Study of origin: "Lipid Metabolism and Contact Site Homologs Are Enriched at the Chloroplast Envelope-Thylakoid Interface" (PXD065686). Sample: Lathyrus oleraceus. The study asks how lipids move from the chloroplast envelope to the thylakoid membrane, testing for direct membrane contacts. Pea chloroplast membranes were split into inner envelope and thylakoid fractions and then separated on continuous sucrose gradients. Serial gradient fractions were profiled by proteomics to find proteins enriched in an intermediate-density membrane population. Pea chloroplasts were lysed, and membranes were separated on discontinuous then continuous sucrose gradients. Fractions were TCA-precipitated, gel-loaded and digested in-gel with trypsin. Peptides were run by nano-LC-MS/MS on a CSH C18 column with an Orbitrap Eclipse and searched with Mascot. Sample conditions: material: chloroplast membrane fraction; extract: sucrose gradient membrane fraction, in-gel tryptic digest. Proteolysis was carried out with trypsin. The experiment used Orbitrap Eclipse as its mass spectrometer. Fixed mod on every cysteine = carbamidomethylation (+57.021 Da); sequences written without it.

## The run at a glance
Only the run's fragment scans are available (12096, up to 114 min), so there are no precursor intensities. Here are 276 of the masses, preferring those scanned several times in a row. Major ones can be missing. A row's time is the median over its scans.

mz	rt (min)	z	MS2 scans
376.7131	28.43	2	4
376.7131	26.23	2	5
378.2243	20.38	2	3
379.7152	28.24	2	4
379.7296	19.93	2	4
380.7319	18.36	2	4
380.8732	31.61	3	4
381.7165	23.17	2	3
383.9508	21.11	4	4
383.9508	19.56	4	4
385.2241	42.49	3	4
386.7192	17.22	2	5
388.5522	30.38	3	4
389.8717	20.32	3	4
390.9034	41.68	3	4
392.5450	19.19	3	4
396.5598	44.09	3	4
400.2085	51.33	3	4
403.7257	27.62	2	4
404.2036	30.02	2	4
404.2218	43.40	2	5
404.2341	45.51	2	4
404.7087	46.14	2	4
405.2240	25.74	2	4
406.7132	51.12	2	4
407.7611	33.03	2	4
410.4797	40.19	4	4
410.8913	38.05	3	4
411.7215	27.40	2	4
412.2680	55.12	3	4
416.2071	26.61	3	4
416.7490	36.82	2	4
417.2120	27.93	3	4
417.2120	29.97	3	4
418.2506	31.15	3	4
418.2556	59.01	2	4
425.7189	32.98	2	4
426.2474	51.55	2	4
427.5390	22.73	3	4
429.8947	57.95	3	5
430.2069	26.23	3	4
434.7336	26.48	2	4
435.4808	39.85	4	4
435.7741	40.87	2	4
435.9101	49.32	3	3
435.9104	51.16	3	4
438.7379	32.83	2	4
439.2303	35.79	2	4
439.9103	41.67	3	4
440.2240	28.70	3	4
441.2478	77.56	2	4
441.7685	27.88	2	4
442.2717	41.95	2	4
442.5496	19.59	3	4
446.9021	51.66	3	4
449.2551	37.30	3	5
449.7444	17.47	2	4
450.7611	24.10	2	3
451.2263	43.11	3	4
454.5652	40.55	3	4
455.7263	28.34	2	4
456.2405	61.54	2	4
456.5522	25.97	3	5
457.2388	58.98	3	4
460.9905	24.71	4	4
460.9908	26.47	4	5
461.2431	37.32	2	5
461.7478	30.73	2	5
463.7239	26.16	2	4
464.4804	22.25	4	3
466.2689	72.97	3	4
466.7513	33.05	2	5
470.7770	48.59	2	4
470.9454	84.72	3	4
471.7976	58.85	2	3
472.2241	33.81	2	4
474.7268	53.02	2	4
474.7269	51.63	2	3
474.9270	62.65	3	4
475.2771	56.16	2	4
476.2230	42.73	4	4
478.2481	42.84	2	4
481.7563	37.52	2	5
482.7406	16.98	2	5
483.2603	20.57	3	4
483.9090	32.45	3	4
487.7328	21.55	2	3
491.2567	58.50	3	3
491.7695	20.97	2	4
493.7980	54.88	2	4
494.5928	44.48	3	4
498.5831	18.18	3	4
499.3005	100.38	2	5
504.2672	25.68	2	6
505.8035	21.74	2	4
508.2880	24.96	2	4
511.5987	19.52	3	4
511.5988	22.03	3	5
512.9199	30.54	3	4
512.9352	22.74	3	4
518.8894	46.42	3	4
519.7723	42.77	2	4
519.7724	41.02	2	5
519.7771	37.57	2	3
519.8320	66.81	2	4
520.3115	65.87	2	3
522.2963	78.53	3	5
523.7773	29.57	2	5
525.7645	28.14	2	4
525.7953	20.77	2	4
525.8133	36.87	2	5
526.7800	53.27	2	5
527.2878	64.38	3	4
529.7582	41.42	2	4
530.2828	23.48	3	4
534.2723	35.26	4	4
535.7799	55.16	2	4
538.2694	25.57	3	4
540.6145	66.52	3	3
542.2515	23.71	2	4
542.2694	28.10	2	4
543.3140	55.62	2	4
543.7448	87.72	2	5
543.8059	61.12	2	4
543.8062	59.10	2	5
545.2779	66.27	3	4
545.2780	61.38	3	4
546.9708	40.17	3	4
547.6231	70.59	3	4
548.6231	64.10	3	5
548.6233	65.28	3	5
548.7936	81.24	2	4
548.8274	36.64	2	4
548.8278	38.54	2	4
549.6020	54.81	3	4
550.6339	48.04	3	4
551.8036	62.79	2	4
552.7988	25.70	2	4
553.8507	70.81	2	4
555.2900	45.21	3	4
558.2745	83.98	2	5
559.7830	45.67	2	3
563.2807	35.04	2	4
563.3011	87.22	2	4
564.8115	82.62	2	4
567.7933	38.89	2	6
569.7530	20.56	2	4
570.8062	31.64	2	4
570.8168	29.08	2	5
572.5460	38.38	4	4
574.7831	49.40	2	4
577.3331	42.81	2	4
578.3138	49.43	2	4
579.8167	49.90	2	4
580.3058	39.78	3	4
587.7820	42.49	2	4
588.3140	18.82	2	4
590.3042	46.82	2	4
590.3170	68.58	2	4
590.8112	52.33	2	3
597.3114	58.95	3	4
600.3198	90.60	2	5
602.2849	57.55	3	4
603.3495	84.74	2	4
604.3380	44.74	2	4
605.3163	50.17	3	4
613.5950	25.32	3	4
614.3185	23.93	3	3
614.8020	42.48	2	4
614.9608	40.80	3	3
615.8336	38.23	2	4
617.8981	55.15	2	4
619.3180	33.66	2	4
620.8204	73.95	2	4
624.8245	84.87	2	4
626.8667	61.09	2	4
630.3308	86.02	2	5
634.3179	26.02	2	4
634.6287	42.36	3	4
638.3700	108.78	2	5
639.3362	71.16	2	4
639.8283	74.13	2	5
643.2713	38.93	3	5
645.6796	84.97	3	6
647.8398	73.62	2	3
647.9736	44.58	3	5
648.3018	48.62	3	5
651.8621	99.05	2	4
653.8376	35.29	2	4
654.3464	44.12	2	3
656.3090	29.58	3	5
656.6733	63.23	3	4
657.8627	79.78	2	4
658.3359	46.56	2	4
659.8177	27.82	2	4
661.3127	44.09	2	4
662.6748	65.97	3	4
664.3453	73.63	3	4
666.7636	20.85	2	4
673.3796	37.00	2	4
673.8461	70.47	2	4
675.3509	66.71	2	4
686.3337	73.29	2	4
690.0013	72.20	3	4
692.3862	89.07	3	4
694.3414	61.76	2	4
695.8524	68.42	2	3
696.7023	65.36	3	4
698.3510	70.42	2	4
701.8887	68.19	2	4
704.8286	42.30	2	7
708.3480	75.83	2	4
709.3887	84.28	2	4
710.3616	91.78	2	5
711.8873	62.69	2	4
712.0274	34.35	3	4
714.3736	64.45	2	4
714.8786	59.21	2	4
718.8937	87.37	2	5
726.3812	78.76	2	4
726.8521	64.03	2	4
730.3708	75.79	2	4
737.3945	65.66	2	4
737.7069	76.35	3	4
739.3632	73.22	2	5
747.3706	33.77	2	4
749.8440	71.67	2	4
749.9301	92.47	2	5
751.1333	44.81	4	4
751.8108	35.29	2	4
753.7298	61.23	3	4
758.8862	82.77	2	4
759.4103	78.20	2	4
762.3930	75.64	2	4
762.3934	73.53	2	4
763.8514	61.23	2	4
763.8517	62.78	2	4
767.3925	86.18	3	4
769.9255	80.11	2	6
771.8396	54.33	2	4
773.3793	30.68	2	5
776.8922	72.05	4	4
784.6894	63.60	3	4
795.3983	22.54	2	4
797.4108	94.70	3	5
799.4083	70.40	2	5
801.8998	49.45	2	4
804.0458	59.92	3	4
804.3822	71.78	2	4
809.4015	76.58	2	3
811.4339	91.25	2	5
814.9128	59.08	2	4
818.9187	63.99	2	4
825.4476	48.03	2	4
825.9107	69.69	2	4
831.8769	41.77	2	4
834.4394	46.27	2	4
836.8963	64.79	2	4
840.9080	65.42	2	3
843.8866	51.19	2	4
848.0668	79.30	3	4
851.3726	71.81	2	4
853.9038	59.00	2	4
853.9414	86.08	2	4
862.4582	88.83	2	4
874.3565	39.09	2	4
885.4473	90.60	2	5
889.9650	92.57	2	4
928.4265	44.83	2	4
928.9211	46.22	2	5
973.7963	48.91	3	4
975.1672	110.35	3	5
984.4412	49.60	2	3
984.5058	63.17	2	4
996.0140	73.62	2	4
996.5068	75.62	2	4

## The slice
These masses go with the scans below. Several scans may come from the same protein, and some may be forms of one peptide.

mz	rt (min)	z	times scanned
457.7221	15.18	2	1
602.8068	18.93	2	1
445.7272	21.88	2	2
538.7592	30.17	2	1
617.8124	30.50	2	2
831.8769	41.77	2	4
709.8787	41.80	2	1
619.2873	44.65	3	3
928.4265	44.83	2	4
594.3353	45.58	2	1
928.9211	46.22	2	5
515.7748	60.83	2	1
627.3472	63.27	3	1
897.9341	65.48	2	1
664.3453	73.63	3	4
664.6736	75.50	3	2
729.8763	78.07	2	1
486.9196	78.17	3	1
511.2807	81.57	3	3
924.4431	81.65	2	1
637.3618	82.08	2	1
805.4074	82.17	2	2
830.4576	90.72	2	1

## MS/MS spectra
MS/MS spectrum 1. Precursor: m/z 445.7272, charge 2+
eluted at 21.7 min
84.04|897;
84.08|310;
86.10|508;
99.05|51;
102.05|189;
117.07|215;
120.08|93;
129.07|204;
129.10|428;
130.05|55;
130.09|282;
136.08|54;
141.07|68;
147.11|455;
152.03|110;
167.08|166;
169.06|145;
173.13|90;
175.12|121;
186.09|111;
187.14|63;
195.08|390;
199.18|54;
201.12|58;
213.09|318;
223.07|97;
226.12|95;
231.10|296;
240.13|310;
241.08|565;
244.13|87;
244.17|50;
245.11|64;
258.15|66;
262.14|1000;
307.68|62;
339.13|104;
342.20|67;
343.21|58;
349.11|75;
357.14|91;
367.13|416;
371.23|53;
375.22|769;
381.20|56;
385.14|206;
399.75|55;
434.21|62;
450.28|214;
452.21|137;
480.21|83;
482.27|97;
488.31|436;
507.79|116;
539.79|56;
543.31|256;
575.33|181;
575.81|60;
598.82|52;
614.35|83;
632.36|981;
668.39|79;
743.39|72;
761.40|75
Top hit: EEGISVEK, probability 0.85 / something unlisted, probability 0.15
Fragment matches: immonium E-H2O (84.04), immonium K-NH3 (84.08), immonium L/I (86.10), a1 (102.05), y1-H2O (129.10), y1-NH3 (130.09), y1 (147.11), a2 (231.10), b2-H2O (241.08), y2-H2O (258.15), y6-H2O++ (307.68), y3 (375.22), y6-H2O (614.35), y6 (632.36), y7-H2O (743.39), y7 (761.40)

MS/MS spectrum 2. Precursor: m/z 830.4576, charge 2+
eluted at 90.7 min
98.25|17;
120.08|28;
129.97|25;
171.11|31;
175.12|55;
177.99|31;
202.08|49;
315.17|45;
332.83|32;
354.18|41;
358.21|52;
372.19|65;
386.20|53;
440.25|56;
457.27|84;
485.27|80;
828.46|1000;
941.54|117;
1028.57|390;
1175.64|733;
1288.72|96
Top hit: VASNIFSIPLTNVER, probability 0.99
Source protein: EF-hand domain-containing protein (KIW84_065015, A0A9D4WFK9)
Fragment matches: immonium F (120.08), b2 (171.11), y1 (175.12), internal SN (202.08), b4-H2O (354.18), b4 (372.19), y3-NH3 (386.20), a5 (457.27), b5 (485.27), y7 (828.46), y8 (941.54), y9 (1028.57), y10 (1175.64), y11 (1288.72)

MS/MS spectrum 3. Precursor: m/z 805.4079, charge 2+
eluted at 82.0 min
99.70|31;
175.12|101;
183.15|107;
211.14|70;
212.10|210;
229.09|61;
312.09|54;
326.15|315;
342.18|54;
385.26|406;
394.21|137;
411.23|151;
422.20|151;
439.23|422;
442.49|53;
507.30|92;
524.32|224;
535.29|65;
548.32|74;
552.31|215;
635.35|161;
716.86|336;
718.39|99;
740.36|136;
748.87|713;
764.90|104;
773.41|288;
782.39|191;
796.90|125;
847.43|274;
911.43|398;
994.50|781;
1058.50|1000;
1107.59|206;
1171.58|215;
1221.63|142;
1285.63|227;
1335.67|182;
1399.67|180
Top hit: LPNNIFEM[Oxidation]SYPLR, probability 0.99
Source protein: Protein RETICULATA-RELATED 1, chloroplastic (KIW84_056920, A0A9D5ALS9)
Fragment matches: y1 (175.12), a2 (183.15), b2 (211.14), internal PN (212.10), internal NN (229.09), internal PNN (326.15), internal NNI (342.18), y3 (385.26), a4 (411.23), b4-NH3 (422.20), b4 (439.23), a5 (524.32), b5-NH3 (535.29), y4 (548.32), b5 (552.31), y5 (635.35), y12-CH4SO++ (716.86), y6-CH4SO (718.39), y12-NH3++ (740.36), y12++ (748.87), p-CH4SO++ (773.41), y6 (782.39), y7-CH4SO (847.43), y7 (911.43), y8-CH4SO (994.50), y8 (1058.50), y9-CH4SO (1107.59), y9 (1171.58), y10-CH4SO (1221.63), y10 (1285.63), y11-CH4SO (1335.67), y11 (1399.67)

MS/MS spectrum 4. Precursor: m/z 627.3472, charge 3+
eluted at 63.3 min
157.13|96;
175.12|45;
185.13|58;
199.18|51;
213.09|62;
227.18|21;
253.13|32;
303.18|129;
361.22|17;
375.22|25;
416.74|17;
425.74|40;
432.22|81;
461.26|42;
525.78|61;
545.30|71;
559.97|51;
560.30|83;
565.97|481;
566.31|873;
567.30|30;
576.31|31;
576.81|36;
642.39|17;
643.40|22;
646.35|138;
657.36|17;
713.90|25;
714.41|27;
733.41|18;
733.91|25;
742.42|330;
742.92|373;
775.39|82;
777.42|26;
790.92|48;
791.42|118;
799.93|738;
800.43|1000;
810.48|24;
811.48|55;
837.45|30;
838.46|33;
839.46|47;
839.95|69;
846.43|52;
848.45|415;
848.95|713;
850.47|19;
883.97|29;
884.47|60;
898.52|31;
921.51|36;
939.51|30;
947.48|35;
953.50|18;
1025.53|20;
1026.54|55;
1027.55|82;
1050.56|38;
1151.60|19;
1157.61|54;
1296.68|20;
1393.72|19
Top hit: IAPN[Deamidated]GIRPLTAETIEQR, probability 0.98
Source protein: Protein TIC 22-like, chloroplastic (KIW84_071927, A0A9D4VM10)
Fragment matches: a2 (157.13), y1 (175.12), b2 (185.13), y2 (303.18), y3 (432.22), y4 (545.30), y15+++ (565.97), y15+++ isotope (566.31), y5 (646.35), y11++ (657.36), y12++ (713.90), y12++ isotope (714.41), y13-H2O++ (733.41), y13-H2O++ isotope (733.91), y13++ (742.42), y13++ isotope (742.92), y6 (775.39), y14-H2O++ (790.92), y14-NH3++ (791.42), y14++ (799.93), y14++ isotope (800.43), y15-H2O++ (839.46), y15-NH3++ (839.95), y7 (846.43), y15++ (848.45), y15++ isotope (848.95), y16++ (883.97), y16++ isotope (884.47), y8 (947.48), y10 (1157.61), y11-NH3 (1296.68)

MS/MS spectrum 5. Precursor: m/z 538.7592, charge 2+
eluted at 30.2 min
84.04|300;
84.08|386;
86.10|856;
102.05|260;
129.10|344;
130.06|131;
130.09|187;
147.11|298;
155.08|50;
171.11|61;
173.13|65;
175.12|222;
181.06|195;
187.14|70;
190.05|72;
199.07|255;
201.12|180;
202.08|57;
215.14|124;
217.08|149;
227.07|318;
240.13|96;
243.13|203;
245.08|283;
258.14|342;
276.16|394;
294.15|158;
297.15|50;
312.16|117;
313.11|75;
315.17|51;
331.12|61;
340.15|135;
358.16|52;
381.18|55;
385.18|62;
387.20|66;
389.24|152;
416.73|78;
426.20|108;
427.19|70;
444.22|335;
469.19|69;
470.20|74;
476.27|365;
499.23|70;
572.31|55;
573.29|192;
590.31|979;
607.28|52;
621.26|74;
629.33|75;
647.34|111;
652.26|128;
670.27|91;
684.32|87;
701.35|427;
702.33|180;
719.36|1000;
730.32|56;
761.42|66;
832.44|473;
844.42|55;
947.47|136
Top hit: EDLENSIEK, probability 0.99
Source protein: Protein TIC 22-like, chloroplastic (KIW84_071927, A0A9D4VM10)
Fragment matches: immonium E-H2O (84.04), immonium K-NH3 (84.08), immonium L/I (86.10), a1 (102.05), y1-H2O (129.10), y1-NH3 (130.09), y1 (147.11), internal SI-CO (173.13), internal SI (201.12), internal NS (202.08), internal LE-CO (215.14), a2 (217.08), b2-H2O (227.07), internal LE (243.13), b2 (245.08), y2-H2O (258.14), y2 (276.16), internal NSI-H2O (297.15), internal ENS-H2O (313.11), internal NSI (315.17), internal ENS (331.12), b3-H2O (340.15), b3 (358.16), y3 (389.24), y7++ (416.73), b4-H2O (469.19), y4 (476.27), y5-H2O (572.31), y5-NH3 (573.29), y5 (590.31), b6-H2O (670.27), y6-H2O (701.35), y6-NH3 (702.33), y6 (719.36), y7 (832.44), y8 (947.47)

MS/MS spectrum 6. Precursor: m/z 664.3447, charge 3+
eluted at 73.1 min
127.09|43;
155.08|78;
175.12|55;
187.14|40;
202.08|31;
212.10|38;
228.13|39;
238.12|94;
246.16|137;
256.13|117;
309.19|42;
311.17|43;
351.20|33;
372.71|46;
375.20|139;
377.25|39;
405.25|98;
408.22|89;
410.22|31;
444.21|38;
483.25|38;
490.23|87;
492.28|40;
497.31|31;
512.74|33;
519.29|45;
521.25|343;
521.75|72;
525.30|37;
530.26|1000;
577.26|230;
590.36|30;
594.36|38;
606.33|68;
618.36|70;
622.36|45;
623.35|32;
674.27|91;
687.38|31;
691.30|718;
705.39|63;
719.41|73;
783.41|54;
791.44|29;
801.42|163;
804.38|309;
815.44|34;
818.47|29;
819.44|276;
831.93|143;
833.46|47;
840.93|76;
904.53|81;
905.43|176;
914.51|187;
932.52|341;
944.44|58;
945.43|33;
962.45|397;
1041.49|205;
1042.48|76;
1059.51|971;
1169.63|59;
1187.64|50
Top hit: VGGPPPLSGGLPGTLNSDEAR, probability 0.99
Source protein: 16 kDa subunit of oxygen evolving system of photosystem II (psbQ, Q7Y1T5)
Fragment matches: internal GP-CO (127.09), internal GP (155.08), y1 (175.12), internal NS (202.08), internal GGP (212.10), internal LN (228.13), internal PGT-H2O (238.12), y2 (246.16), internal PGT (256.13), b4 (311.17), y3 (375.20), internal PPPL (405.25), b5 (408.22), y8-H2O++ (444.21), internal PGTLN (483.25), y4 (490.23), internal PPPLS (492.28), y10-H2O++ (521.25), y10-NH3++ (521.75), internal PLSGGL (525.30), y10++ (530.26), y5 (577.26), a7 (590.36), b7 (618.36), y6-NH3 (674.27), b8-H2O (687.38), y6 (691.30), b8 (705.39), y16-H2O++ (783.41), a10 (791.44), b10-H2O (801.42), y7 (804.38), b10 (819.44), y17-H2O++ (831.93), y17++ (840.93), a11 (904.53), y8 (905.43), b11-H2O (914.51), b11 (932.52), y9-H2O (944.44), y9-NH3 (945.43), y9 (962.45), y10-H2O (1041.49), y10-NH3 (1042.48), y10 (1059.51), b14-H2O (1169.63), b14 (1187.64)

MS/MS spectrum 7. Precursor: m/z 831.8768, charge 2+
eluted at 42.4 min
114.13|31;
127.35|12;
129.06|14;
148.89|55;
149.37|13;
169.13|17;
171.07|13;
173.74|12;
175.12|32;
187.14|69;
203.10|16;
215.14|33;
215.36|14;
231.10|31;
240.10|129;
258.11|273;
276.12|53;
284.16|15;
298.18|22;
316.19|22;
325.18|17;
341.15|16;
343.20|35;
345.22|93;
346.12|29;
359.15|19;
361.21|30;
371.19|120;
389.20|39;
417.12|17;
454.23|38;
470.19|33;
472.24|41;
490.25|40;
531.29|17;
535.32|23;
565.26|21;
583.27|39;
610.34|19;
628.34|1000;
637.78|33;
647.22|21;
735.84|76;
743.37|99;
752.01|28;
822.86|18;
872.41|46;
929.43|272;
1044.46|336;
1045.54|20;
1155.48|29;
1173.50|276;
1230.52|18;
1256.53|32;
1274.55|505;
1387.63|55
Top hit: SSTITEDGEDPGEGLR, probability 0.99
Source protein: Uncharacterized protein (KIW84_030279, A0A9D5AZ73)
Fragment matches: y1 (175.12), internal TI-CO (187.14), internal TE-CO (203.10), internal TI (215.14), internal TE (231.10), b3-H2O (258.11), b3 (276.12), internal TIT-H2O (298.18), internal TIT (316.19), internal PGEG (341.15), y3 (345.22), internal TED (346.12), a4 (361.21), b4-H2O (371.19), b4 (389.20), internal DGED (417.12), internal PGEGL (454.23), b5-H2O (472.24), b5 (490.25), y5 (531.29), y6 (628.34), y12++ (637.78), y14-H2O++ (735.84), y7 (743.37), y8 (872.41), y9 (929.43), y10 (1044.46), y11-H2O (1155.48), y11 (1173.50), y12-H2O (1256.53), y12 (1274.55), y13 (1387.63)

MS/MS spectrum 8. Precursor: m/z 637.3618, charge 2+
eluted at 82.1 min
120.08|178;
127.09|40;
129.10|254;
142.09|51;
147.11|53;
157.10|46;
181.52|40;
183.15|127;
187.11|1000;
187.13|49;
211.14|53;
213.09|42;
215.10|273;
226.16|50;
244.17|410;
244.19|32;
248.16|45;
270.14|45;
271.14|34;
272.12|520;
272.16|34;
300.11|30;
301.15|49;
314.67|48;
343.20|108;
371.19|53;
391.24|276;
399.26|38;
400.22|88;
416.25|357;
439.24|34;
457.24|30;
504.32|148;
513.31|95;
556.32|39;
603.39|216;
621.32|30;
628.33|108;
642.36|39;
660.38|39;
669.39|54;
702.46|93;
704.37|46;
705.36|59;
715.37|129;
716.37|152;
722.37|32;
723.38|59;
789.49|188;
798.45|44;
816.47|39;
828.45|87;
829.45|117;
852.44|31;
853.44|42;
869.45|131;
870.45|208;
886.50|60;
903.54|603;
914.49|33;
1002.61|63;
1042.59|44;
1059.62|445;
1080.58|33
Top hit: DVGVNSVVLFPK, probability 0.99
Source protein: Delta-aminolevulinic acid dehydratase, chloroplastic (HEMB, P30124)
Fragment matches: immonium F (120.08), y1-H2O (129.10), y1 (147.11), internal VG (157.10), a2 (187.11), b2 (215.10), y2-H2O (226.16), y2 (244.17), internal GVN (271.14), b3 (272.12), internal VNS (301.15), a4 (343.20), b4 (371.19), y3 (391.24), internal SVVL (399.26), internal VNSV (400.22), y4 (504.32), y5 (603.39), y6 (702.46), y7 (789.49), y8-NH3 (886.50), y8 (903.54), y9 (1002.61), y10-NH3 (1042.59), y10 (1059.62)
Another precursor seems to contribute: KYSEITFPILSPDPATK [z=3] - y2 (248.16), y4 (416.25), y6 (628.33), y7 (715.37), b6 (722.37), y8 (828.45), b7 (869.45)

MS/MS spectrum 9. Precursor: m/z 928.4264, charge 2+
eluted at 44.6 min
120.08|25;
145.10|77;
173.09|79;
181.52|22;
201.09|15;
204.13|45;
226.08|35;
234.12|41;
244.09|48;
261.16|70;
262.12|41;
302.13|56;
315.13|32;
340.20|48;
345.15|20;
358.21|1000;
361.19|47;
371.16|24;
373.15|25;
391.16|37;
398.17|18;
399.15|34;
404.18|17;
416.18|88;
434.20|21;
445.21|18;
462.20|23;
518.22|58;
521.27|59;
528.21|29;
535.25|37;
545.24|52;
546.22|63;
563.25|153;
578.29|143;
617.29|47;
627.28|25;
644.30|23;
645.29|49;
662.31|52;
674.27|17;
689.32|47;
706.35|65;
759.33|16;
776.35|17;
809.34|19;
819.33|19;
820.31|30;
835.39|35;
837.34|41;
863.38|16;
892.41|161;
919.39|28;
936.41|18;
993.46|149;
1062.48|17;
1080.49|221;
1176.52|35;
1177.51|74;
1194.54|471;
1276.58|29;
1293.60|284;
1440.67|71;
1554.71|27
Top hit: TAENFVNSTGEQGYPGGK, probability 0.99
Source protein: Chlorophyll a-b binding protein, chloroplastic (KIW84_015744, A0A9D5BRN9)
Fragment matches: immonium F (120.08), a2 (145.10), b2 (173.09), internal AE (201.09), y2 (204.13), internal EN-H2O (226.08), internal NF-CO (234.12), internal EN (244.09), y3 (261.16), internal NF (262.12), b3 (302.13), internal AEN (315.13), y4-H2O (340.20), y4 (358.21), internal NFV (361.19), internal ENF-H2O (373.15), internal ENF (391.16), b4-H2O (398.17), b4-NH3 (399.15), b4 (416.18), internal AENF (462.20), y5 (521.27), a5 (535.25), b5-H2O (545.24), b5-NH3 (546.22), b5 (563.25), y6 (578.29), b6-H2O (644.30), b6-NH3 (645.29), b6 (662.31), y7-NH3 (689.32), y7 (706.35), b7-NH3 (759.33), b7 (776.35), y8 (835.39), b8 (863.38), y9 (892.41), y10 (993.46), y11-H2O (1062.48), y11 (1080.49), y12-H2O (1176.52), y12-NH3 (1177.51), y12 (1194.54), y13-NH3 (1276.58), y13 (1293.60), y14 (1440.67), y15 (1554.71)

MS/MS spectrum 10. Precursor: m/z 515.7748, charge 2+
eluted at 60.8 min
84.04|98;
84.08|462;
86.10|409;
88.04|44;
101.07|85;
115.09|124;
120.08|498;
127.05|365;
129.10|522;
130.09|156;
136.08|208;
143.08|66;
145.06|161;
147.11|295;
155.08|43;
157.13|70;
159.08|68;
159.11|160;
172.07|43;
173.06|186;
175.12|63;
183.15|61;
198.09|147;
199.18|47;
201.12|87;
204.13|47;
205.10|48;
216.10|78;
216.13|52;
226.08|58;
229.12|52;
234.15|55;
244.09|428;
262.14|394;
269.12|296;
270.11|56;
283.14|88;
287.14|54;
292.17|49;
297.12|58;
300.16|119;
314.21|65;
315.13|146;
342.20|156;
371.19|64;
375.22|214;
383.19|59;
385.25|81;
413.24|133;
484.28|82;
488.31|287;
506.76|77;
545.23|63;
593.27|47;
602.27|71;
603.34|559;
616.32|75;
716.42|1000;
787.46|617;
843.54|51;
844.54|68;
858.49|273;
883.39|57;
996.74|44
Top hit: GDAALDLIDK, probability 0.99
Source protein: G domain-containing protein (KIW84_061688, A0A9D5A791)
Fragment matches: immonium K-NH3 (84.08), immonium L/I (86.10), immonium D (88.04), internal AA-CO (115.09), y1-H2O (129.10), y1-NH3 (130.09), internal AA (143.08), a2 (145.06), y1 (147.11), b2 (173.06), internal LD-CO (201.12), a3 (216.10), b3-H2O (226.08), internal LD (229.12), b3 (244.09), y2 (262.14), a4 (287.14), b4-H2O (297.12), internal ALD (300.16), b4 (315.13), internal LDL (342.20), internal DAAL (371.19), y3 (375.22), internal ALDL (413.24), y4 (488.31), y5 (603.34), y6 (716.42), y7 (787.46), y8 (858.49)

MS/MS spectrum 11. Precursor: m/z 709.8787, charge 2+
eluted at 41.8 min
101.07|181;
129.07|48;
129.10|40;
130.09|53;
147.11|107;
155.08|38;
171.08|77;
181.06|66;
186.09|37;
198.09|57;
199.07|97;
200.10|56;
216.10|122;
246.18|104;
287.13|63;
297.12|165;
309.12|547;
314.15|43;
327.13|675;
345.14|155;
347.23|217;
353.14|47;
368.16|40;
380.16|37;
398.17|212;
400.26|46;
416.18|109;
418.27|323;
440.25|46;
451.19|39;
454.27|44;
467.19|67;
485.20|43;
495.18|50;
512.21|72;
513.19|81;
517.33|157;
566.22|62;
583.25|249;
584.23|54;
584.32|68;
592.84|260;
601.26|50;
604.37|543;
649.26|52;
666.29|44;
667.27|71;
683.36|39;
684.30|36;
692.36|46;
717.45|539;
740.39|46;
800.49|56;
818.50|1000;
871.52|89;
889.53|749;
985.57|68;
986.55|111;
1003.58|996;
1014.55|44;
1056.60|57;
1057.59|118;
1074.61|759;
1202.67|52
Top hit: ESQANATLSVATVK, probability 0.99
Source protein: Protein NLRC3 (KIW84_023345, A0A9D4YDX6)
Fragment matches: immonium Q (101.07), y1-H2O (129.10), y1-NH3 (130.09), y1 (147.11), internal AN (186.09), internal SQ-H2O (198.09), b2-H2O (199.07), internal QA (200.10), internal SQ (216.10), y2 (246.18), internal SQA (287.13), internal QAN (314.15), b3-H2O (327.13), b3 (345.14), y3 (347.23), b4-H2O (398.17), y4-H2O (400.26), b4 (416.18), y4 (418.27), b5-H2O (512.21), b5-NH3 (513.19), y5 (517.33), b6-H2O (583.25), b6-NH3 (584.23), y12-H2O++ (592.84), b6 (601.26), y6 (604.37), b7-H2O (684.30), y7 (717.45), y8-H2O (800.49), y8 (818.50), y9-H2O (871.52), y9 (889.53), y10-H2O (985.57), y10-NH3 (986.55), y10 (1003.58), y11-H2O (1056.60), y11-NH3 (1057.59), y11 (1074.61), y12 (1202.67)

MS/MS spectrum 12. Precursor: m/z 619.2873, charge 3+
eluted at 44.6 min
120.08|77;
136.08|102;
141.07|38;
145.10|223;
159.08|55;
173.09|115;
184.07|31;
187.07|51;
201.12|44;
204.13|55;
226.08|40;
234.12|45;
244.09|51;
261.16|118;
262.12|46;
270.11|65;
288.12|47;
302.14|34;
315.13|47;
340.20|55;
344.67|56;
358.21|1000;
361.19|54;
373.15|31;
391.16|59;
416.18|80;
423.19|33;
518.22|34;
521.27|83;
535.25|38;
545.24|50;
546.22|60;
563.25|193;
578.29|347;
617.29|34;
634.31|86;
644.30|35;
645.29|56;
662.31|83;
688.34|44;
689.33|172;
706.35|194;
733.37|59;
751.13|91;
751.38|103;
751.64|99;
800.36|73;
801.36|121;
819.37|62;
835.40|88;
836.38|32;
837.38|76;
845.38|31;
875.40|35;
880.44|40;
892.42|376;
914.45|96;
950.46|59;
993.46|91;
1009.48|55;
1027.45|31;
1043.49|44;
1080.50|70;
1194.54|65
Same neutral mass as scan 9, in a different charge state and at about the same time. Recurring here: scan 9's y5, y6, y7, y8, y9, y10, y11 and y12.
Top hit: TAENFVNSTGEQGYPGGK, probability 0.99
Source protein: Chlorophyll a-b binding protein, chloroplastic (KIW84_015744, A0A9D5BRN9)
Fragment matches: immonium F (120.08), immonium Y (136.08), internal TG-H2O (141.07), a2 (145.10), internal TG (159.08), b2 (173.09), internal GE (187.07), y2 (204.13), internal EN-H2O (226.08), internal NF-CO (234.12), internal EN (244.09), y3 (261.16), internal NF (262.12), internal TGE-H2O (270.11), internal TGE (288.12), b3 (302.14), internal AEN (315.13), y4-H2O (340.20), y4 (358.21), internal NFV (361.19), internal ENF-H2O (373.15), internal ENF (391.16), b4 (416.18), y5 (521.27), b5-H2O (545.24), b5-NH3 (546.22), b5 (563.25), y6 (578.29), b6-H2O (644.30), b6-NH3 (645.29), b6 (662.31), y7-NH3 (689.33), y7 (706.35), y8 (835.40), b8-H2O (845.38), y9-NH3 (875.40), y9 (892.42), y10 (993.46), y11 (1080.50), y12 (1194.54)

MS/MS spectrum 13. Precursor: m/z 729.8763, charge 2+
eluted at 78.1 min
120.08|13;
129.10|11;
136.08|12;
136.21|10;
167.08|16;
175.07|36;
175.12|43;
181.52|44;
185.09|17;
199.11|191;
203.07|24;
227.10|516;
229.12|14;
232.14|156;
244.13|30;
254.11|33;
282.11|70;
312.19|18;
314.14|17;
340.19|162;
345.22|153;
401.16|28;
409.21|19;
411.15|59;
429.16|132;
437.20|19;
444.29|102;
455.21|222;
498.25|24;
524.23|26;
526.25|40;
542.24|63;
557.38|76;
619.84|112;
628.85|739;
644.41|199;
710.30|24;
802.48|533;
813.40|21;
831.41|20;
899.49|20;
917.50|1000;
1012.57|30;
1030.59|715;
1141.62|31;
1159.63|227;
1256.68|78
Top hit: DSPELDASSLVIGR, probability 0.99
Source protein: PPIase cyclophilin-type domain-containing protein (KIW84_041491, A0A9D4XD10)
Fragment matches: internal SP-H2O (167.08), a2 (175.07), y1 (175.12), internal SP (185.09), internal PE-CO (199.11), b2 (203.07), internal PE (227.10), internal LD (229.12), y2 (232.14), b3-H2O (282.11), internal SPE (314.14), internal PEL (340.19), y3 (345.22), a4 (401.16), b4-H2O (411.15), b4 (429.16), y4 (444.29), internal PELD (455.21), b5-H2O (524.23), internal PELDA (526.25), b5 (542.24), y5 (557.38), y12-H2O++ (619.84), y12++ (628.85), y6 (644.41), b7-H2O (710.30), y8 (802.48), y9-H2O (899.49), y9 (917.50), y10-H2O (1012.57), y10 (1030.59), y11-H2O (1141.62), y11 (1159.63), y12 (1256.68)

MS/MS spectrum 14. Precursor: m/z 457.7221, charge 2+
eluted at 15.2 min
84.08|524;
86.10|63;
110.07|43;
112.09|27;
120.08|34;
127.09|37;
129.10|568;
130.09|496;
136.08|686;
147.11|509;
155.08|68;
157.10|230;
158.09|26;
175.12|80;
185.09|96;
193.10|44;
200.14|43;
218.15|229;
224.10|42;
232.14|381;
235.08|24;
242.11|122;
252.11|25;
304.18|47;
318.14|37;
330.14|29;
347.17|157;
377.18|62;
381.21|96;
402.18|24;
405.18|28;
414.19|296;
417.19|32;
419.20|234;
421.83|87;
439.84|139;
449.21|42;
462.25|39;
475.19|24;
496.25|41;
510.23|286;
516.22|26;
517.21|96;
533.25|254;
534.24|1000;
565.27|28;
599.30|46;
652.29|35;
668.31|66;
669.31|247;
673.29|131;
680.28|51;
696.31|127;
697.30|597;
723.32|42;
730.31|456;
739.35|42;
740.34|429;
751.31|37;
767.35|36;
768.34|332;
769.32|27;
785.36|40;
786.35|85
Top hit: RFDN[Deamidated]YAK, probability 0.99
Source protein: Photosystem I reaction center subunit III (KIW84_014646, A0A9D5BNZ7)
Fragment matches: immonium K-NH3 (84.08), immonium R-NH3 (112.09), immonium F (120.08), y1-H2O (129.10), y1-NH3 (130.09), immonium Y (136.08), y1 (147.11), y2-H2O (200.14), y2 (218.15), b2 (304.18), y3 (381.21), b3-NH3 (402.18), b3 (419.20), p-NH3++ (449.21), y4 (496.25), b4-H2O (516.22), b4-NH3 (517.21), b4 (534.24), b5 (697.30), b6-NH3 (751.31), b6 (768.34)

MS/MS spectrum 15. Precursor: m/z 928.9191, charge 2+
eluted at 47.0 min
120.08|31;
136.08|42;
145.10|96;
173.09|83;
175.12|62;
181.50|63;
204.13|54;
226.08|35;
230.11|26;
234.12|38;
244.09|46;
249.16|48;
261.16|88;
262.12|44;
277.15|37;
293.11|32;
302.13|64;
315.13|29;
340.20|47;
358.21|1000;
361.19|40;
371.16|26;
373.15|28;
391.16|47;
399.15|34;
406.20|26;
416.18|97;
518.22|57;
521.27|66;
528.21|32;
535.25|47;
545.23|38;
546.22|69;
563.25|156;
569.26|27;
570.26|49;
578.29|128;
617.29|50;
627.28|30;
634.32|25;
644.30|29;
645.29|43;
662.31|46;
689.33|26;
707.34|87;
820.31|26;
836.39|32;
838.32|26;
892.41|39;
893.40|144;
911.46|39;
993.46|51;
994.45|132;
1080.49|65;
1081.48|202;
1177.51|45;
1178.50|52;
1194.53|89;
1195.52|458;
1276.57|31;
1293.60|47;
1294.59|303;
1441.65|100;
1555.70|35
Against scan 12, this peptide measures about 0.98 Da heavier. The peaks in common include scan 12's b4, b5, b6, y2, y3, y4, y5 and y6. Shifted by that mass: scan 12's y7 to 707.34, y8 to 836.39, y9 to 893.40, y10 to 994.45, y11 to 1081.48.
Top hit: TAENFVNSTGEQ[Deamidated]GYPGGK, probability 0.99
Source protein: Chlorophyll a-b binding protein, chloroplastic (KIW84_015744, A0A9D5BRN9)
Fragment matches: immonium F (120.08), immonium Y (136.08), a2 (145.10), b2 (173.09), y2 (204.13), internal EN-H2O (226.08), internal NF-CO (234.12), internal EN (244.09), y3 (261.16), internal NF (262.12), b3 (302.13), internal AEN (315.13), y4-H2O (340.20), y4 (358.21), internal NFV (361.19), internal ENF-H2O (373.15), internal ENF (391.16), b4-NH3 (399.15), b4 (416.18), y5 (521.27), a5 (535.25), b5-H2O (545.23), b5-NH3 (546.22), b5 (563.25), y6 (578.29), a6 (634.32), b6-H2O (644.30), b6-NH3 (645.29), b6 (662.31), y7 (707.34), y8 (836.39), y9 (893.40), y10 (994.45), y11 (1081.48), y12-H2O (1177.51), y12-NH3 (1178.50), y12 (1195.52), y13 (1294.59), y14 (1441.65), y15 (1555.70)

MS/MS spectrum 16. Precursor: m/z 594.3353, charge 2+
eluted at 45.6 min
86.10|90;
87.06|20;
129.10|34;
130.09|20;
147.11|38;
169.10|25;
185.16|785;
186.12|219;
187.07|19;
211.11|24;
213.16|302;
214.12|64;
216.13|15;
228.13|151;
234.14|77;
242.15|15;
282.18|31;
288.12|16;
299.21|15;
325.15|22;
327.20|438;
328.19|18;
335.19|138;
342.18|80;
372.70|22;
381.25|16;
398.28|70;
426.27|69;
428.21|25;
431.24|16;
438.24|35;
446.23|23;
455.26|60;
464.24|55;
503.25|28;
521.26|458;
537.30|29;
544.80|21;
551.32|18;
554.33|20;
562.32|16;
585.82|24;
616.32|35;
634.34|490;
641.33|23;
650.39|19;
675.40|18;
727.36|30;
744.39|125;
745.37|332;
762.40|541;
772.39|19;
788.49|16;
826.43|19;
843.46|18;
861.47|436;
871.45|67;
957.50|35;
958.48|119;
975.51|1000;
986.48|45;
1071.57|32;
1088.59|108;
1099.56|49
Top hit: VLNVQLGETSK, probability 0.99
Source protein: Protein RETICULATA-RELATED 1, chloroplastic (KIW84_056920, A0A9D5ALS9)
Fragment matches: immonium L/I (86.10), immonium N (87.06), y1-H2O (129.10), y1-NH3 (130.09), y1 (147.11), a2 (185.16), internal NV-CO (186.12), internal GE (187.07), b2 (213.16), internal NV (214.12), y2-H2O (216.13), internal LN (228.13), y2 (234.14), internal QL (242.15), internal GET (288.12), a3 (299.21), b3 (327.20), y3 (335.19), internal NVQ (342.18), y7-H2O++ (372.70), a4 (398.28), b4 (426.27), internal QLGE (428.21), y8++ (431.24), y4-H2O (446.23), internal LNVQ (455.26), y4 (464.24), y5-H2O (503.25), y5 (521.26), b5-NH3 (537.30), y10++ (544.80), b5 (554.33), p-NH3++ (585.82), y6 (634.34), b6-NH3 (650.39), y7-H2O (744.39), y7-NH3 (745.37), y7 (762.40), y8-H2O (843.46), y8 (861.47), y9-H2O (957.50), y9-NH3 (958.48), y9 (975.51), y10-NH3 (1071.57), y10 (1088.59)

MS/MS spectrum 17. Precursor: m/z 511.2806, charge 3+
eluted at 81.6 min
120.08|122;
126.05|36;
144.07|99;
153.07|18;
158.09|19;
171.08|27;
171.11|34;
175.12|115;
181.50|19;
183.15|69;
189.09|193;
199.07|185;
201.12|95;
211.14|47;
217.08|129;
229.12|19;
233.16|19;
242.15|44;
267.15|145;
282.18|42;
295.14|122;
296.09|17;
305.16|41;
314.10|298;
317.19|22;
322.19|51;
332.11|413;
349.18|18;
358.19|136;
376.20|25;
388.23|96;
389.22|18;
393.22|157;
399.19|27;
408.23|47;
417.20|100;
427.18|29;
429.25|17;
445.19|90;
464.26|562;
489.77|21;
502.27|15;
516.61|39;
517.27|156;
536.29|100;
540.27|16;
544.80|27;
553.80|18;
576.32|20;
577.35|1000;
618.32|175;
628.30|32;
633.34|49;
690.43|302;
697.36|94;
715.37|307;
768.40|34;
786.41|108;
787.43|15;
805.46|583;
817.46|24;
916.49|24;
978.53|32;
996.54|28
Top hit: FFIQPLAPTEAAAR, probability 0.99
Source protein: 16 kDa subunit of oxygen evolving system of photosystem II (psbQ, Q7Y1T5)
Fragment matches: immonium F (120.08), y1-NH3 (158.09), y1 (175.12), a2 (267.15), internal PLA (282.18), b2 (295.14), y3 (317.19), y7-H2O++ (349.18), y7++ (358.19), y4 (388.23), internal FIQ (389.22), internal APTE (399.19), b3 (408.23), y10-H2O++ (489.77), y5 (517.27), b4 (536.29), y11-H2O++ (553.80), y6 (618.32), b5 (633.34), y7-H2O (697.36), y7 (715.37), y8-H2O (768.40), y8 (786.41), b7 (817.46), y10-H2O (978.53), y10 (996.54)
Another precursor seems to contribute: DTDILAAFR [z=2] - b2 (217.08), y2 (322.19), b3 (332.11), y3 (393.22), b4 (445.19), y4 (464.26), y5 (577.35), y6 (690.43), y7 (805.46)

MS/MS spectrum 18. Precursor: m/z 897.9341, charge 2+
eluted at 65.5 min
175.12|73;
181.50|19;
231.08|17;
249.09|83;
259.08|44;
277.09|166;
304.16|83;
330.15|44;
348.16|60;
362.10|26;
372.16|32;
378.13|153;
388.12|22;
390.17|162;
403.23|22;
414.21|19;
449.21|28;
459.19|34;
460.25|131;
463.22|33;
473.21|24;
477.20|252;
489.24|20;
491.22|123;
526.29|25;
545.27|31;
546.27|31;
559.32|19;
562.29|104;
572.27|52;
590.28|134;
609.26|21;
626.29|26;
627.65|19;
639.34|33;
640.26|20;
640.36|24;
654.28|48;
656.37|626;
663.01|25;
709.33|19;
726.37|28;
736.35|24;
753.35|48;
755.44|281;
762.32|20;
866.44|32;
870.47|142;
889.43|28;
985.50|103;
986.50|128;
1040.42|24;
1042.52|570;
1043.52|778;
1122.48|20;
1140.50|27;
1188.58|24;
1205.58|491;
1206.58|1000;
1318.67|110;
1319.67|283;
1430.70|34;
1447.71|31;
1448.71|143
Top hit: VTM[Oxidation]ELYGDDVPVGVER, probability 0.99
Source protein: PPIase cyclophilin-type domain-containing protein (KIW84_041491, A0A9D4XD10)
Fragment matches: y1 (175.12), internal TM[Oxidation]-H2O (231.08), internal TM[Oxidation] (249.09), internal M[Oxidation]E-H2O (259.08), internal M[Oxidation]E (277.09), y2 (304.16), b3-H2O (330.15), b3 (348.16), internal M[Oxidation]EL-H2O (372.16), internal TM[Oxidation]E (378.13), internal M[Oxidation]EL (390.17), y3 (403.23), a4 (449.21), b4-H2O (459.19), y4 (460.25), internal ELYG (463.22), b4 (477.20), internal TM[Oxidation]EL (491.22), y5 (559.32), a5 (562.29), b5-H2O (572.27), b5 (590.28), y6-NH3 (639.34), y6 (656.37), b6 (753.35), y7 (755.44), y8 (870.47), p-NH3++ (889.43), y9 (985.50), y9 isotope (986.50), b9 (1040.42), y10 (1042.52), y11 (1205.58), y12 (1318.67), y13 (1447.71)

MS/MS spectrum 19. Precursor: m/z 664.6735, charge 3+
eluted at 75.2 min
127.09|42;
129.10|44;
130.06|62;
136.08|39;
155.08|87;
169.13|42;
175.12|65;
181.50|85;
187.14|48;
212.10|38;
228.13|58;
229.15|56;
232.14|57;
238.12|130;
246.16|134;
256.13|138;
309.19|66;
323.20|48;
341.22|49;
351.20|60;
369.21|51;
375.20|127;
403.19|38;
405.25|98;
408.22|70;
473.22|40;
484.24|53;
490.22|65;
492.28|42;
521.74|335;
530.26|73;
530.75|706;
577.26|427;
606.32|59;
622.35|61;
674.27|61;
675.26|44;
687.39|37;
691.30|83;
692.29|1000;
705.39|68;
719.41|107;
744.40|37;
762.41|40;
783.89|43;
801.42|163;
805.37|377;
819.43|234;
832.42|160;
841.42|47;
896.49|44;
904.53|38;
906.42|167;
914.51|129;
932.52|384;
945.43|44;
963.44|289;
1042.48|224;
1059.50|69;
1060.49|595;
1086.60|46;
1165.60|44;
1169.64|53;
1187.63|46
Compared with scan 6, the neutral mass is about 0.99 Da heavier. The peaks in common include scan 6's b10, b11, b14, y1, y2, y3, y4 and y5. Moved by the same mass: scan 6's y6 to 692.29, y7 to 805.37, y8 to 906.42, y9 to 963.44, y10 to 1060.49.
Top hit: VGGPPPLSGGLPGTLN[Deamidated]SDEAR, probability 0.99
Source protein: 16 kDa subunit of oxygen evolving system of photosystem II (psbQ, Q7Y1T5)
Fragment matches: internal GP-CO (127.09), a2 (129.10), internal GP (155.08), y1 (175.12), internal GGP (212.10), internal GGL (228.13), internal PGT-H2O (238.12), y2 (246.16), internal PGT (256.13), internal LPGT (369.21), y3 (375.20), y7++ (403.19), internal PPPL (405.25), b5 (408.22), y9-H2O++ (473.22), internal PGTLN[Deamidated] (484.24), y4 (490.22), internal PPPLS (492.28), y10-H2O++ (521.74), y10++ (530.75), y5 (577.26), y6-H2O (674.27), y6-NH3 (675.26), b8-H2O (687.39), y6 (692.29), b8 (705.39), b9-H2O (744.40), b9 (762.41), y16-H2O++ (783.89), b10-H2O (801.42), y7 (805.37), b10 (819.43), y17-H2O++ (832.42), y17++ (841.42), a11 (904.53), y8 (906.42), b11-H2O (914.51), b11 (932.52), y9-H2O (945.43), y9 (963.44), y10-H2O (1042.48), y10 (1060.49), b13 (1086.60), b14-H2O (1169.64), b14 (1187.63)

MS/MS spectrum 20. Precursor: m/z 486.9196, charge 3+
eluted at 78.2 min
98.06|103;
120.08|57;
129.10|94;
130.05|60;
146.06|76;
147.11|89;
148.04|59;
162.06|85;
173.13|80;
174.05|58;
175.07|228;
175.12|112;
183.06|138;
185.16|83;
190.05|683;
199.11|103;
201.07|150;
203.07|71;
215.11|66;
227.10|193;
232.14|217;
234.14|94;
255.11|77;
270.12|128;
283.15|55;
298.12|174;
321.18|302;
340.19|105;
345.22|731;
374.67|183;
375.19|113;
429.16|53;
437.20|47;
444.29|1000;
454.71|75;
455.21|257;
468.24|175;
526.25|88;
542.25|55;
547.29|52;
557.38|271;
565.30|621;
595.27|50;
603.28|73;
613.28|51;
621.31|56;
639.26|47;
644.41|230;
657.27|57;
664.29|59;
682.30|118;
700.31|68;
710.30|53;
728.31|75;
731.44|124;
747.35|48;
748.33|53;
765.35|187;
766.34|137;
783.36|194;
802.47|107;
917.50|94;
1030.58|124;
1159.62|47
The same neutral mass as scan 13, in a different charge state and at about the same time. The peaks in common include that scan's y3, y4, y5, y6, y8, y9, y10 and y11.
Top hit: DSPELDASSLVIGR, probability 0.99
Source protein: PPIase cyclophilin-type domain-containing protein (KIW84_041491, A0A9D4XD10)
Fragment matches: a2 (175.07), y1 (175.12), b2 (203.07), y2-NH3 (215.11), y2 (232.14), internal PEL (340.19), y3 (345.22), b4 (429.16), y4 (444.29), internal PELD (455.21), internal PELDA (526.25), b5 (542.25), y5 (557.38), internal PELDAS (613.28), b6-H2O (639.26), y6 (644.41), b6 (657.27), a7 (700.31), b7-H2O (710.30), b7 (728.31), y7 (731.44), y8 (802.47), y9 (917.50), y10 (1030.58), y11 (1159.62)

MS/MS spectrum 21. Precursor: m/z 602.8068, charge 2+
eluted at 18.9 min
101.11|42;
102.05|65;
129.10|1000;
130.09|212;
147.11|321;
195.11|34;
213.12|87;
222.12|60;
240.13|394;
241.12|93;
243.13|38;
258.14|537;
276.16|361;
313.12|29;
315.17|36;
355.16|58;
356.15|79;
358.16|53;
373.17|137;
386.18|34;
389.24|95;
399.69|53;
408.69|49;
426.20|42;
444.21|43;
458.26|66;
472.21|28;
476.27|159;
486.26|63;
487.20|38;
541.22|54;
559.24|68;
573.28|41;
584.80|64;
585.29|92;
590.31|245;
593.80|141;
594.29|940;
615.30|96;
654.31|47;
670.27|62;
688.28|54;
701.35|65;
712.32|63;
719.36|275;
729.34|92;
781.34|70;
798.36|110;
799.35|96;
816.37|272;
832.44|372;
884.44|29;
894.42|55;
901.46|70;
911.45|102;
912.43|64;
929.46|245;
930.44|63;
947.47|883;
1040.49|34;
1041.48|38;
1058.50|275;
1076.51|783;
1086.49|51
Compared with scan 5, the neutral mass is about 128.10 Da heavier. Shared peaks include scan 5's y1, y2, y3, y4, y5, y6, y7 and y8. Moved by the same mass: that scan's b2 to 373.17 (b3 here), b3 to 486.26 (b4 here).
Top hit: KEDLENSIEK, probability 0.99
Source protein: Protein TIC 22-like, chloroplastic (KIW84_071927, A0A9D4VM10)
Fragment matches: a1 (101.11), immonium E (102.05), y1-H2O (129.10), y1-NH3 (130.09), y1 (147.11), b2-H2O (240.13), b2-NH3 (241.12), internal LE (243.13), b2 (258.14), y2 (276.16), internal NSI (315.17), b3-H2O (355.16), b3-NH3 (356.15), internal EDL (358.16), b3 (373.17), y3 (389.24), b7-H2O++ (399.69), b7++ (408.69), internal LENS (444.21), y4-H2O (458.26), internal DLEN (472.21), y4 (476.27), b4 (486.26), internal EDLE (487.20), y5-NH3 (573.28), y5 (590.31), p-H2O++ (593.80), p-NH3++ (594.29), b5 (615.30), y6-H2O (701.35), b6-NH3 (712.32), y6 (719.36), b6 (729.34), b7-H2O (798.36), b7-NH3 (799.35), b7 (816.37), y7 (832.44), a8 (901.46), b8-H2O (911.45), b8-NH3 (912.43), b8 (929.46), y8-NH3 (930.44), y8 (947.47), b9-H2O (1040.49), b9-NH3 (1041.48), b9 (1058.50), y9 (1076.51)

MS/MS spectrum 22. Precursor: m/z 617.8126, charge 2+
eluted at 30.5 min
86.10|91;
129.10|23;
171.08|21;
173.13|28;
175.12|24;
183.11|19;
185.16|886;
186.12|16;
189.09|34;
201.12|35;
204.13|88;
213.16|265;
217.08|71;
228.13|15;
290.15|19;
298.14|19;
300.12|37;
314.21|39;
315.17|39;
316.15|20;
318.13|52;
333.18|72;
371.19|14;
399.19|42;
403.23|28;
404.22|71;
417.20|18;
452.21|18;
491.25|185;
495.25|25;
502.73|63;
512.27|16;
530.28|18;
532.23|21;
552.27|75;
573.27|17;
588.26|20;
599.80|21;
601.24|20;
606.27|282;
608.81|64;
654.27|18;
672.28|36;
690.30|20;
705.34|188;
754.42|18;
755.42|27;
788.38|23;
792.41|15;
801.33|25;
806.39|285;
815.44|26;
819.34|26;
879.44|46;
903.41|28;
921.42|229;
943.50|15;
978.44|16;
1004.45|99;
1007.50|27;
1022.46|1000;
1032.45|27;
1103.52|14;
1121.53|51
Top hit: LVTDTVDSAEGK, probability 0.99
Source protein: Uncharacterized protein (KIW84_061605, A0A9D4W4R7)
Fragment matches: immonium L/I (86.10), y1-H2O (129.10), internal VT-CO (173.13), internal VT-H2O (183.11), a2 (185.16), y2-H2O (186.12), internal TD-CO (189.09), internal VT (201.12), y2 (204.13), b2 (213.16), internal TD (217.08), internal TDT-H2O (300.12), b3 (314.21), y3-H2O (315.17), y3-NH3 (316.15), internal TDT (318.13), y3 (333.18), y4 (404.22), internal VTDT (417.20), y9-H2O++ (452.21), y5 (491.25), y10-H2O++ (502.73), b5-H2O (512.27), b5 (530.28), y11-H2O++ (552.27), y6-H2O (588.26), y6 (606.27), p-H2O++ (608.81), y7 (705.34), y8-H2O (788.38), y8 (806.39), y9-H2O (903.41), y9 (921.42), y10-H2O (1004.45), y10 (1022.46), y11-H2O (1103.52), y11 (1121.53)

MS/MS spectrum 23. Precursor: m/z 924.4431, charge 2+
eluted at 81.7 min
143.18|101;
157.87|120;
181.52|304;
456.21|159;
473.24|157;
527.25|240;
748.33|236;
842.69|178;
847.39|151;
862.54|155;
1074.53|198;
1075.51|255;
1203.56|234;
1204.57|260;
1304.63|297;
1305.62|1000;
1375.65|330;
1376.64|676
Top hit: TGSNLATENLVEEWER, probability 0.90
Source protein: PPIase cyclophilin-type domain-containing protein (KIW84_041491, A0A9D4XD10)
Fragment matches: b5-NH3 (456.21), b5 (473.24), b6-NH3 (527.25), y5 (748.33), y6 (847.39), y8 (1074.53), y9 (1203.56), y9 isotope (1204.57), y10 (1304.63), y11 (1375.65)

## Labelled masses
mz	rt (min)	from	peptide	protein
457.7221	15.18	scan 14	RFDN[Deamidated]YAK	Photosystem I reaction center subunit III (A0A9D5BNZ7)
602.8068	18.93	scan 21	KEDLENSIEK	Protein TIC 22-like, chloroplastic (A0A9D4VM10)
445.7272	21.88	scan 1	EEGISVEK	-
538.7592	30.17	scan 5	EDLENSIEK	Protein TIC 22-like, chloroplastic (A0A9D4VM10)
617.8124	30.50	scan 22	LVTDTVDSAEGK	Uncharacterized protein (A0A9D4W4R7)
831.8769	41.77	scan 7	SSTITEDGEDPGEGLR	Uncharacterized protein (A0A9D5AZ73)
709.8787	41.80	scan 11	ESQANATLSVATVK	Protein NLRC3 (A0A9D4YDX6)
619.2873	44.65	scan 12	TAENFVNSTGEQGYPGGK	Chlorophyll a-b binding protein, chloroplastic (A0A9D5BRN9)
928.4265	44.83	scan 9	TAENFVNSTGEQGYPGGK	Chlorophyll a-b binding protein, chloroplastic (A0A9D5BRN9)
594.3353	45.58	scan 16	VLNVQLGETSK	Protein RETICULATA-RELATED 1, chloroplastic (A0A9D5ALS9)
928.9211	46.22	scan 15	TAENFVNSTGEQ[Deamidated]GYPGGK	Chlorophyll a-b binding protein, chloroplastic (A0A9D5BRN9)
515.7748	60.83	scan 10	GDAALDLIDK	G domain-containing protein (A0A9D5A791)
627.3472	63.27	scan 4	IAPN[Deamidated]GIRPLTAETIEQR	Protein TIC 22-like, chloroplastic (A0A9D4VM10)
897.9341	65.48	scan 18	VTM[Oxidation]ELYGDDVPVGVER	PPIase cyclophilin-type domain-containing protein (A0A9D4XD10)
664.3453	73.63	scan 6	VGGPPPLSGGLPGTLNSDEAR	psbQ
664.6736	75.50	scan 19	VGGPPPLSGGLPGTLN[Deamidated]SDEAR	psbQ
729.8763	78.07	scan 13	DSPELDASSLVIGR	PPIase cyclophilin-type domain-containing protein (A0A9D4XD10)
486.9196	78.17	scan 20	DSPELDASSLVIGR	PPIase cyclophilin-type domain-containing protein (A0A9D4XD10)
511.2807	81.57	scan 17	FFIQPLAPTEAAAR	psbQ
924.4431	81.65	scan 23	TGSNLATENLVEEWER	PPIase cyclophilin-type domain-containing protein (A0A9D4XD10)
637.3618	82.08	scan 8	DVGVNSVVLFPK	HEMB
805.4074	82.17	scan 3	LPNNIFEM[Oxidation]SYPLR	Protein RETICULATA-RELATED 1, chloroplastic (A0A9D5ALS9)
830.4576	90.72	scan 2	VASNIFSIPLTNVER	EF-hand domain-containing protein (A0A9D4WFK9)

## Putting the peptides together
- Scans 3 and 16: 2 peptides of Protein RETICULATA-RELATED 1, chloroplastic (KIW84_056920, A0A9D5ALS9). These scans cover residues 321-333 and 432-442 of its 526 residues.
- Scans 4, 5 and 21: 3 peptides of Protein TIC 22-like, chloroplastic (KIW84_071927, A0A9D4VM10). These scans cover residues 61-77 and 206-215 of its 273 residues.
- Scans 6, 17 and 19: 2 peptides of 16 kDa subunit of oxygen evolving system of photosystem II (psbQ, Q7Y1T5). These scans cover residues 93-113 and 123-136 of its 234 residues.
- Scans 13, 18, 20 and 23: 3 peptides of PPIase cyclophilin-type domain-containing protein (KIW84_041491, A0A9D4XD10). These scans cover residues 114-129, 173-188 and 248-261 of its 321 residues.